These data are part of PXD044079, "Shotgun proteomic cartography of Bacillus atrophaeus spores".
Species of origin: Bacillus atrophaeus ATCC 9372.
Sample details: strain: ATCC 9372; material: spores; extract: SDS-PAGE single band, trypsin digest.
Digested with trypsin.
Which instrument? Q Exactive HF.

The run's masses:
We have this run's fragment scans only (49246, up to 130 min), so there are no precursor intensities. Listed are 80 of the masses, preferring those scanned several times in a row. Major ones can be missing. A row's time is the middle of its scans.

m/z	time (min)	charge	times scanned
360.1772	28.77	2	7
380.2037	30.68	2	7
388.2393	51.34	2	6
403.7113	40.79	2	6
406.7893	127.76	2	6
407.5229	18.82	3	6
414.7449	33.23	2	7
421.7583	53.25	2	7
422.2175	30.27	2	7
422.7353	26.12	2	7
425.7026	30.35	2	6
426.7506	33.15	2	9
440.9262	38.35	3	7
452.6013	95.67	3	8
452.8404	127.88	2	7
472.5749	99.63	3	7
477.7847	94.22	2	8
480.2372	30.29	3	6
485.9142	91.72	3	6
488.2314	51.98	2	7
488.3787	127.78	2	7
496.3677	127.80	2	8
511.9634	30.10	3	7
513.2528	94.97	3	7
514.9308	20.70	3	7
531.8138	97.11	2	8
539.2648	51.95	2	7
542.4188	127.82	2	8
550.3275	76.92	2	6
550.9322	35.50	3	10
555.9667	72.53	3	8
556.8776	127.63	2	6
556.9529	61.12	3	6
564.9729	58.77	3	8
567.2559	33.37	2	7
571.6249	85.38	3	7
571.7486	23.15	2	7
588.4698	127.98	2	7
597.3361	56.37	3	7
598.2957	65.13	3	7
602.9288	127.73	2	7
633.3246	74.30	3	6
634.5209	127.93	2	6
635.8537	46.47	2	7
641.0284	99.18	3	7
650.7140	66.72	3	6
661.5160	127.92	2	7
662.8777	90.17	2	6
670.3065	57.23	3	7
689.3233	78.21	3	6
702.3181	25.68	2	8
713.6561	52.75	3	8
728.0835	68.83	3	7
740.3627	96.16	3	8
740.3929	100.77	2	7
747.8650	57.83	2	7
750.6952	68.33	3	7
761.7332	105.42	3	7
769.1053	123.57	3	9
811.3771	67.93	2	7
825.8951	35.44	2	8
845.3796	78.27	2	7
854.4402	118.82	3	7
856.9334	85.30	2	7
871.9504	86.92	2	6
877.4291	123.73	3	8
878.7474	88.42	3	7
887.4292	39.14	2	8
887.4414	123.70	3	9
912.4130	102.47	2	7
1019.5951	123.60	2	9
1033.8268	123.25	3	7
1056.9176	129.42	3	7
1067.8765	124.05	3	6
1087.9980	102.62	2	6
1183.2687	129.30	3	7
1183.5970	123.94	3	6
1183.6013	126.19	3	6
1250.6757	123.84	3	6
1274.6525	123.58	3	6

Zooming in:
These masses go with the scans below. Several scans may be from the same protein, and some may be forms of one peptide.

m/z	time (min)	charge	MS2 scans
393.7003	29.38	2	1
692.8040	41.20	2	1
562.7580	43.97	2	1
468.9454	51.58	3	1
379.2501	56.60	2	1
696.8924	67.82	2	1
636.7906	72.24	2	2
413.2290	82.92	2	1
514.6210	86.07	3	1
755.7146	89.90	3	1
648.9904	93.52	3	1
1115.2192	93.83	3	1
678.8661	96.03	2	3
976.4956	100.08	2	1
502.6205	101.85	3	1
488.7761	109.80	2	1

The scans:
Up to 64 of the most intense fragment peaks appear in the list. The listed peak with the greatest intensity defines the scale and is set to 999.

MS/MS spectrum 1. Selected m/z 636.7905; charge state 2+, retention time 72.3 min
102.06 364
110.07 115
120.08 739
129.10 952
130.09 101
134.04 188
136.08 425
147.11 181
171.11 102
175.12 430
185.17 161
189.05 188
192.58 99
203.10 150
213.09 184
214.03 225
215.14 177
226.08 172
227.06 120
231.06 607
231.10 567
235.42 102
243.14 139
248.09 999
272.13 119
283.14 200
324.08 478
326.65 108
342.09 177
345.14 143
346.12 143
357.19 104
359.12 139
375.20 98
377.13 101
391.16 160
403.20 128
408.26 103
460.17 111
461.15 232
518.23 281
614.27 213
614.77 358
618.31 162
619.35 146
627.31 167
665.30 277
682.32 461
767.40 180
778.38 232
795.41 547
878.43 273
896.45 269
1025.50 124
Fragment ions: 102.06 is imm E; 120.08 is imm F; 134.04 is y1; 136.08 is imm Y; 203.10 is int(TE-CO); 213.09 is int(TE-H2O); 215.14 is int(LT); 231.06 is y2-NH3; 231.10 is int(TE); 248.09 is y2; 345.14 is int(TEN); 359.12 is y3-H2O; 377.13 is y3; 391.16 is int(ENF); 403.20 is b3-H2O; 460.17 is y4-H2O; 461.15 is y4-NH3; 518.23 is b4-NH3; 665.30 is b5-NH3; 682.32 is b5; 778.38 is b6-NH3; 795.41 is b6; 896.45 is b7; 1025.50 is b8
Call: KYENFLTEND
Confidence: 99%
Source protein: Glycerol uptake operon antiterminator regulatory protein (BATR1942_02235, A0ABM5LUI1)

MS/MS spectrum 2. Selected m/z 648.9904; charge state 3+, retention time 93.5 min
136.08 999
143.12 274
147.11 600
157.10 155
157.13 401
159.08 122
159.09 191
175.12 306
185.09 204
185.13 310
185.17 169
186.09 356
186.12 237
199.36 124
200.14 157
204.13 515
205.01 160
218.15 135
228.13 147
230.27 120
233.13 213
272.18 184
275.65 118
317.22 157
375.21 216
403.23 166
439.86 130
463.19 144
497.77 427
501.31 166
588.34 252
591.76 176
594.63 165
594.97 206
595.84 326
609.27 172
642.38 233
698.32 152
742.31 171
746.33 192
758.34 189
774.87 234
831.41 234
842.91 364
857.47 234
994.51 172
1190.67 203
Fragment ions: 136.08 is imm Y; 147.11 is y1; 186.12 is y2-H2O; 204.13 is y2; 233.13 is a2; 317.22 is y3; 497.77 is y10++; 594.63 is y17+++; 594.97 is y17+++ 13C; 595.84 is y12++; 642.38 is y6; 758.34 is b14++; 842.91 is y16++; 857.47 is y9; 1190.67 is y12
Call: YPSMFEPVHGSAPDIIGK
Confidence: 99%
Source protein: D-malate dehydrogenase (decarboxylating) (BATR1942_18405, A0ABN3ZI31)

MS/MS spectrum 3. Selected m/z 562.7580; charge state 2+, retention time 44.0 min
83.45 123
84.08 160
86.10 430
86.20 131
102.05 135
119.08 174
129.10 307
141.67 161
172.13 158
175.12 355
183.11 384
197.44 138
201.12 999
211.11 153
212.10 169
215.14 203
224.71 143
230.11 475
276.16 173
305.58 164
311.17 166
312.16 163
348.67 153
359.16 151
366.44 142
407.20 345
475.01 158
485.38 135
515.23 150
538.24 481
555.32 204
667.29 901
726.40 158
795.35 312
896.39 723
Fragment ions: 102.05 is a1; 175.12 is y1; 201.12 is a2; 211.11 is b2-H2O; 212.10 is int(TQ-H2O); 230.11 is int(TQ); 276.16 is y2; 312.16 is b3-H2O; 407.20 is y3; 538.24 is y4; 667.29 is y5; 795.35 is y6; 896.39 is y7
Call: EVTQEMMTR
Confidence: 99%
Source protein: D-malate dehydrogenase (decarboxylating) (BATR1942_18405, A0ABN3ZI31)

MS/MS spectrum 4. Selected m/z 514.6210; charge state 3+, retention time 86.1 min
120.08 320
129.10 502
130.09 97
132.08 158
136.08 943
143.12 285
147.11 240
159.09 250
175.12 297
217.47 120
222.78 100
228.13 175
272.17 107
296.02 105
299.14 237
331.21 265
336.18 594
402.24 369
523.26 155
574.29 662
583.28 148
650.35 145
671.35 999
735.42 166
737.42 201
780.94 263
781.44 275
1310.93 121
Fragment ions: 175.12 is y1; 228.13 is int(GIG); 336.18 is y7++; 402.24 is y4; 574.29 is y6; 671.35 is y7
Call: MKLNIASLPGDGIGR
Confidence: 90%
Source protein: D-malate dehydrogenase (decarboxylating) (BATR1942_18405, A0ABN3ZI31)

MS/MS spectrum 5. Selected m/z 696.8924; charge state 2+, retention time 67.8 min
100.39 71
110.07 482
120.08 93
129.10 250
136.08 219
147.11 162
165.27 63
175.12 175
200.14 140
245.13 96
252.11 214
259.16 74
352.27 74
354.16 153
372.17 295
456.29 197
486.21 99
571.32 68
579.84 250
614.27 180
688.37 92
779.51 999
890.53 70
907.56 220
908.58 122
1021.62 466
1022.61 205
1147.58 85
Fragment ions: 110.07 is imm H; 120.08 is imm F; 175.12 is y1; 252.11 is int(HN); 354.16 is b3-H2O; 372.17 is b3; 456.29 is y4; 486.21 is b4; 571.32 is y10-NH3++; 579.84 is y10++; 614.27 is b5; 688.37 is precursor-NH3++; 779.51 is y7; 907.56 is y8; 1021.62 is y9
Call: SFHNQPILPAIR
Confidence: 99%
Source protein: Glycerol uptake operon antiterminator regulatory protein (BATR1942_02235, A0ABM5LUI1)

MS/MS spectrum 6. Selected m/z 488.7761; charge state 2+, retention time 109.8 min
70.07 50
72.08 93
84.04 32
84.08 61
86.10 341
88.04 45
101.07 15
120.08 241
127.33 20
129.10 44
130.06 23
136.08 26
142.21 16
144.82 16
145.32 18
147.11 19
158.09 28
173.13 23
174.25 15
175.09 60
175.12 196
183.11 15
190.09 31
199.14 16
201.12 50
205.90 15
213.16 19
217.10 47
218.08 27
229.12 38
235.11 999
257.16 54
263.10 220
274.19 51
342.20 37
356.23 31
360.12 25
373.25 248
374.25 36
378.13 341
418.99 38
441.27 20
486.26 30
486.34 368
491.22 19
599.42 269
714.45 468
Fragment ions: 72.08 is imm V; 86.10 is imm L/I; 88.04 is a1; 120.08 is imm F; 158.09 is y1-NH3; 175.12 is y1; 199.14 is int(VV); 201.12 is int(DL-CO); 213.16 is int(IV); 229.12 is int(DL); 235.11 is a2; 257.16 is y2-NH3; 263.10 is b2; 274.19 is y2; 342.20 is int(DLI); 356.23 is y3-NH3; 360.12 is b3-H2O; 373.25 is y3; 378.13 is b3; 441.27 is int(DLIV); 486.34 is y4; 491.22 is b4; 599.42 is y5; 714.45 is y6
Call: DFDLIVVR
Confidence: 99%
Source protein: D-malate dehydrogenase (decarboxylating) (BATR1942_18405, A0ABN3ZI31)

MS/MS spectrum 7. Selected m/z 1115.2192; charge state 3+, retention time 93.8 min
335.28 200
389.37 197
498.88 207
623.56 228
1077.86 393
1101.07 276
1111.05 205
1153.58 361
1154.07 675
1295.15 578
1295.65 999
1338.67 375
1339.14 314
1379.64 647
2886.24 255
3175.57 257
Fragment ions: 1153.58 is y22++; 1295.15 is y25++; 1295.65 is y25++ 13C; 1338.67 is y26++; 1379.64 is y13
Call: ASYGSSLSPSVPQGAVFQAKPPGC(cam)TITAYQSGK picked at isotope +2
Confidence: 55%
Close rivals: none of these - 45%
Source protein: Ribonuclease HIII (rnhC, A0ABM7DWU9), if the peptide is right

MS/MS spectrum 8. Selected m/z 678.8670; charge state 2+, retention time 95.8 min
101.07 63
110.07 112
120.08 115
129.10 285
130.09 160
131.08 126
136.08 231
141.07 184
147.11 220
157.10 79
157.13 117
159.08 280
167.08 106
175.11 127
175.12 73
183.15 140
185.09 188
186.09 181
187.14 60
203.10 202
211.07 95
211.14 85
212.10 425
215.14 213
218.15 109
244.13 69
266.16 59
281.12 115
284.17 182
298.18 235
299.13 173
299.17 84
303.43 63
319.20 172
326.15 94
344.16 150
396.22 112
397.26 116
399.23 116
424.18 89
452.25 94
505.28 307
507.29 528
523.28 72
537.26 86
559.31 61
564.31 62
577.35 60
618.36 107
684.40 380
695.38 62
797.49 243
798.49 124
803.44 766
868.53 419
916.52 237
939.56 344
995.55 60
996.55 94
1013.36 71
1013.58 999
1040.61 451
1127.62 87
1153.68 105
Fragment ions: 101.07 is imm Q; 129.10 is y1-H2O; 130.09 is y1-NH3; 131.08 is a2; 141.07 is b2-H2O; 147.11 is y1; 159.08 is b2; 183.15 is int(PL-CO); 186.09 is int(AN); 211.14 is int(PL); 212.10 is b3-H2O; 218.15 is y2; 299.17 is int(LGQ); 319.20 is y3; 326.15 is b4-H2O; 344.16 is b4; 396.22 is int(ANPL); 424.18 is b5-NH3; 505.28 is y4; 507.29 is y9++; 537.26 is b6-NH3; 564.31 is y10++; 618.36 is y5; 803.44 is y7; 916.52 is y8; 996.55 is y9-NH3; 1013.58 is y9; 1127.62 is y10
Call: GTANPLGQIWTAK
Confidence: 99%
Source protein: D-malate dehydrogenase (decarboxylating) (BATR1942_18405, A0ABN3ZI31)
Probable second peptide in the scan: TTLTAAISTVLHK (2+, m/z 678.40): 203.10 is b2; 284.17 is y2; 397.26 is y3; 559.31 is b6; 684.40 is y6; 868.53 is y8; 939.56 is y9; 1040.61 is y10

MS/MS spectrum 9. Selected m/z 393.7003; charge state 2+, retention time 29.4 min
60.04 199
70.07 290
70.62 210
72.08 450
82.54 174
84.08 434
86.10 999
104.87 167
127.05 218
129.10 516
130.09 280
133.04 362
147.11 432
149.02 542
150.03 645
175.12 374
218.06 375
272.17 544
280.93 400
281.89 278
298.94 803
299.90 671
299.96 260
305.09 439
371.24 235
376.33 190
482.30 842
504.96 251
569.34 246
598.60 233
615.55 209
Fragment ions: 60.04 is imm S; 70.07 is imm P; 86.10 is imm L/I; 133.04 is a1; 175.12 is y1; 218.06 is b2; 272.17 is y2; 305.09 is b3; 482.30 is y4; 569.34 is y5
Call: C(cam)GSPLPR
Confidence: 98%
Source protein: Permease (BATR1942_14865, A0ABM5M176)

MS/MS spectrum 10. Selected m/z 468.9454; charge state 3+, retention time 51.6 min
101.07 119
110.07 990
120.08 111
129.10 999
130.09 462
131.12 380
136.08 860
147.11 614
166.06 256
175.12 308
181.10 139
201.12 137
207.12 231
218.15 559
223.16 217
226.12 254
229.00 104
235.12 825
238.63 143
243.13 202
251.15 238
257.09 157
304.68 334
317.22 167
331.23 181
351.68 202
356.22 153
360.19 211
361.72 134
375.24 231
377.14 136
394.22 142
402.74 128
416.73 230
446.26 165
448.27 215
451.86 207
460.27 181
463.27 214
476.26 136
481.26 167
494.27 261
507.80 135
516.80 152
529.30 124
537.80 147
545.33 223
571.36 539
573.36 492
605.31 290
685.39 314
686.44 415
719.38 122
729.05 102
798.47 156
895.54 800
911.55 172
Fragment ions: 101.07 is imm Q; 110.07 is imm H; 129.10 is y1-H2O; 130.09 is y1-NH3; 147.11 is y1; 201.12 is y2-NH3; 218.15 is y2; 223.16 is a2; 238.63 is b4-H2O++; 251.15 is b2; 331.23 is y3; 351.68 is b6-NH3++; 356.22 is int(IIE); 360.19 is b6++; 416.73 is b7++; 460.27 is y4; 463.27 is precursor-NH3+++; 476.26 is b4-H2O; 494.27 is b4; 537.80 is b9++; 573.36 is y5; 686.44 is y6; 719.38 is b6; 911.55 is y8
Call: HLKDPQIIEIAK
Confidence: 99%
Source protein: Ribonuclease HIII (rnhC, A0ABM7DWU9)
Probable second peptide in the scan: IC(cam)PHPINPVTVR (3+, m/z 468.26): 175.12 is y1; 375.24 is y3; 571.36 is y5; 685.39 is y6; 895.54 is y8

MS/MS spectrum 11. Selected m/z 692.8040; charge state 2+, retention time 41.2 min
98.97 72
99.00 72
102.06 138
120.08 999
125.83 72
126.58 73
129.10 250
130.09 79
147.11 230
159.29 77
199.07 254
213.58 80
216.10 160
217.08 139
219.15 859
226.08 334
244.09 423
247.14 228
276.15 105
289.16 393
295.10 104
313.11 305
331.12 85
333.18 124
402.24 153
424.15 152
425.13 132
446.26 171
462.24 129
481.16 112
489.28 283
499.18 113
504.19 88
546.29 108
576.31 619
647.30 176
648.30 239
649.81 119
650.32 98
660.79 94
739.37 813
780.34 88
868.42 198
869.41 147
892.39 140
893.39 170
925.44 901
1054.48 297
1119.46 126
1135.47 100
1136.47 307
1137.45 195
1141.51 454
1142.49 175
Fragment ions: 102.06 is a1; 199.07 is int(SE-H2O); 216.10 is a2; 217.08 is int(SE); 226.08 is b2-H2O; 244.09 is b2; 289.16 is y3; 313.11 is b3-H2O; 331.12 is b3; 402.24 is y4; 489.28 is y5; 499.18 is b5-H2O; 576.31 is y6; 739.37 is y7; 868.42 is y8; 925.44 is y9; 1054.48 is y10; 1141.51 is y11
Call: ENSEGEYSSIGGR
Confidence: 99%
Source protein: D-malate dehydrogenase (decarboxylating) (BATR1942_18405, A0ABN3ZI31)

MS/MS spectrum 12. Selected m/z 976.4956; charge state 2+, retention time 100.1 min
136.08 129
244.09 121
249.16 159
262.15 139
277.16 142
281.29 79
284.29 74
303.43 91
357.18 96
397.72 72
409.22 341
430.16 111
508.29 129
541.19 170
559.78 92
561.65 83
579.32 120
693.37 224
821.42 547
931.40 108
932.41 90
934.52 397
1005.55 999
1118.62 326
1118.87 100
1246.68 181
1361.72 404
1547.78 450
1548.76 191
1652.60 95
Fragment ions: 136.08 is imm Y; 244.09 is int(DQ); 249.16 is a2; 262.15 is y2; 277.16 is b2; 357.18 is int(DQI); 409.22 is y3; 430.16 is int(QGED); 508.29 is y4; 579.32 is y5; 693.37 is y6; 821.42 is y7; 934.52 is y8; 1005.55 is y9; 1118.62 is y10; 1246.68 is y11; 1361.72 is y12; 1547.78 is y14
Call: IYQGEDQIAIQNAVFSR
Confidence: 99%
Source protein: D-malate dehydrogenase (decarboxylating) (BATR1942_18405, A0ABN3ZI31)

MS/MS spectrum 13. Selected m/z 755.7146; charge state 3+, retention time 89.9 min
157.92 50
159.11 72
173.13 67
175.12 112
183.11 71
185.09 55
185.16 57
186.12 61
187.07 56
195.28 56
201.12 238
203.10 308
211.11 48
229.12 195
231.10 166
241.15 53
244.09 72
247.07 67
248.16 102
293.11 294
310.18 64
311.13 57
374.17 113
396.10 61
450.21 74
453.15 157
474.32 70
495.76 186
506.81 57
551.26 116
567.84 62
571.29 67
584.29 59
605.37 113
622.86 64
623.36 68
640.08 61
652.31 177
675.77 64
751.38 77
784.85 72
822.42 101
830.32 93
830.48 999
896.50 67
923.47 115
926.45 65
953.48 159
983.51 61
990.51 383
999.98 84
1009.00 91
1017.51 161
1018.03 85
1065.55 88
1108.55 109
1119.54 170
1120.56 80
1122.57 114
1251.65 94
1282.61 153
Fragment ions: 203.10 is a2; 231.10 is b2; 248.16 is y2; 450.21 is y4; 551.26 is y5; 652.31 is y6; 751.38 is y7; 822.42 is y8; 923.47 is y9; 953.48 is y19++; 999.98 is b20-H2O++; 1009.00 is b20++; 1017.51 is y20++; 1122.57 is y12
Call: TEQDVEQALKAGATAVTTSDTK picked at isotope +1
Confidence: 90%
Source protein: Glycerol uptake operon antiterminator regulatory protein (BATR1942_02235, A0ABM5LUI1)

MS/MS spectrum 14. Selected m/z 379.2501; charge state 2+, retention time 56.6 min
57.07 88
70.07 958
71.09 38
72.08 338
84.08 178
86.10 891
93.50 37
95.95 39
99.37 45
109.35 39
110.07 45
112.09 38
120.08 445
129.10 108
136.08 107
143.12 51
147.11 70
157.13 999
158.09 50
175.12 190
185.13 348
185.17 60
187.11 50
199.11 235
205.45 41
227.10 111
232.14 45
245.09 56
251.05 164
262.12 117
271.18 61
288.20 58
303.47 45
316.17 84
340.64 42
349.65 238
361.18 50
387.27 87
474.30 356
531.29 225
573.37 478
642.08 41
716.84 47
Fragment ions: 72.08 is imm V; 86.10 is imm L/I; 112.09 is imm R-NH3; 157.13 is a2; 158.09 is y1-NH3; 175.12 is y1; 185.13 is b2; 187.11 is int(VS); 271.18 is y2-NH3; 288.20 is y2; 387.27 is y3; 474.30 is y4; 573.37 is y5
Call: AIVSVIR
Confidence: 99%
Source protein: Bacillithiol biosynthesis deacetylase BshB1 (BATR1942_09100, A0ABM5LY09)

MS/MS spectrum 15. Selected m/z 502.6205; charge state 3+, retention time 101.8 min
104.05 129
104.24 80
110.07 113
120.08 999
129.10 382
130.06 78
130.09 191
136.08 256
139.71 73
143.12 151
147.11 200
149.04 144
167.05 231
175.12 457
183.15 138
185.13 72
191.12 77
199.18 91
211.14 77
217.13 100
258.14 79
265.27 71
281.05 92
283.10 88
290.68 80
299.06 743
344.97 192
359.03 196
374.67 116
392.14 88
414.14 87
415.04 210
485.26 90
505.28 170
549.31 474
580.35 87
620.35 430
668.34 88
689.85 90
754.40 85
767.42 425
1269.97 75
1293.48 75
Fragment ions: 120.08 is imm F; 175.12 is y1; 258.14 is b2; 549.31 is y5; 620.35 is y6; 767.42 is y7
Call: EKTGIPIFAGGFIR
Confidence: 90%
Source protein: Glycerol uptake operon antiterminator regulatory protein (BATR1942_02235, A0ABM5LUI1)

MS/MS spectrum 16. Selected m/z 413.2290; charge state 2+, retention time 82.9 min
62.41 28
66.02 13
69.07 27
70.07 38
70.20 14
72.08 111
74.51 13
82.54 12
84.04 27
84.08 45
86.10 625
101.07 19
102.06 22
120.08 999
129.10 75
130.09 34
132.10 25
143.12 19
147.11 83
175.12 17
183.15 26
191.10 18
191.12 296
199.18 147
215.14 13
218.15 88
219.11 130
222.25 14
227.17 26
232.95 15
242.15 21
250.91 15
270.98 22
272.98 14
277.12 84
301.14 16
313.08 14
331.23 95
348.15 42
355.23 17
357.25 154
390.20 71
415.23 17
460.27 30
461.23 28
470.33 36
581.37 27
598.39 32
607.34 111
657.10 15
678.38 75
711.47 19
Fragment ions: 84.04 is imm E-H2O; 84.08 is imm K-NH3; 86.10 is imm L/I; 102.06 is imm E; 120.08 is imm F; 129.10 is y1-H2O; 130.09 is y1-NH3; 147.11 is y1; 191.12 is a2; 218.15 is y2; 219.11 is b2; 277.12 is int(FE); 331.23 is y3; 348.15 is int(AFE); 390.20 is int(FEL); 460.27 is y4; 461.23 is int(AFEL); 607.34 is y5; 678.38 is y6
Call: FAFELAK
Confidence: 99%
Source protein: D-malate dehydrogenase (decarboxylating) (BATR1942_18405, A0ABN3ZI31)
Probable second peptide in the scan: ILQLPIK (2+, m/z 412.78): 227.17 is b2; 355.23 is b3; 357.25 is y3; 470.33 is y4; 598.39 is y5; 711.47 is y6

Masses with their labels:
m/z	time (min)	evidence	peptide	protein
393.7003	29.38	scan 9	C(cam)GSPLPR	Permease (A0ABM5M176)
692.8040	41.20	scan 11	ENSEGEYSSIGGR	D-malate dehydrogenase (decarboxylating) (A0ABN3ZI31)
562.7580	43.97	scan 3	EVTQEMMTR	D-malate dehydrogenase (decarboxylating) (A0ABN3ZI31)
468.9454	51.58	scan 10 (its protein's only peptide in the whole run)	HLKDPQIIEIAK	rnhC (rests on one peptide)
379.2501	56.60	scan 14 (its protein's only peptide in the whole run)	AIVSVIR	Bacillithiol biosynthesis deacetylase BshB1 (A0ABM5LY09) (rests on one peptide)
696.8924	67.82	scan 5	SFHNQPILPAIR	Glycerol uptake operon antiterminator regulatory protein (A0ABM5LUI1)
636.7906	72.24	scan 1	KYENFLTEND	Glycerol uptake operon antiterminator regulatory protein (A0ABM5LUI1)
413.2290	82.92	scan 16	FAFELAK	D-malate dehydrogenase (decarboxylating) (A0ABN3ZI31)
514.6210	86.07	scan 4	MKLNIASLPGDGIGR	D-malate dehydrogenase (decarboxylating) (A0ABN3ZI31)
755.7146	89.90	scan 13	TEQDVEQALKAGATAVTTSDTK picked at isotope +1	Glycerol uptake operon antiterminator regulatory protein (A0ABM5LUI1)
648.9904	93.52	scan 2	YPSMFEPVHGSAPDIIGK	D-malate dehydrogenase (decarboxylating) (A0ABN3ZI31)
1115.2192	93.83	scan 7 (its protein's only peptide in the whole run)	ASYGSSLSPSVPQGAVFQAKPPGC(cam)TITAYQSGK picked at isotope +2 (uncertain)	rnhC, if the peptide is right (rests on one peptide)
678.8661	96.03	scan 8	GTANPLGQIWTAK	D-malate dehydrogenase (decarboxylating) (A0ABN3ZI31)
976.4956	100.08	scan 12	IYQGEDQIAIQNAVFSR	D-malate dehydrogenase (decarboxylating) (A0ABN3ZI31)
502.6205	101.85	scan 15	EKTGIPIFAGGFIR	Glycerol uptake operon antiterminator regulatory protein (A0ABM5LUI1)
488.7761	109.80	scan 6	DFDLIVVR	D-malate dehydrogenase (decarboxylating) (A0ABN3ZI31)

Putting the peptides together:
- Scans 1, 5, 13 and 15: 4 peptides of Glycerol uptake operon antiterminator regulatory protein (BATR1942_02235, A0ABM5LUI1). These scans cover residues 2-13, 143-178 and 182-191 of its 191 residues.
- Scans 2, 3, 4, 6, 8, 11, 12 and 16: 8 peptides of D-malate dehydrogenase (decarboxylating) (BATR1942_18405, A0ABN3ZI31). These scans cover residues 1-15, 122-159, 168-174, 269-299 and 339-347 of its 351 residues.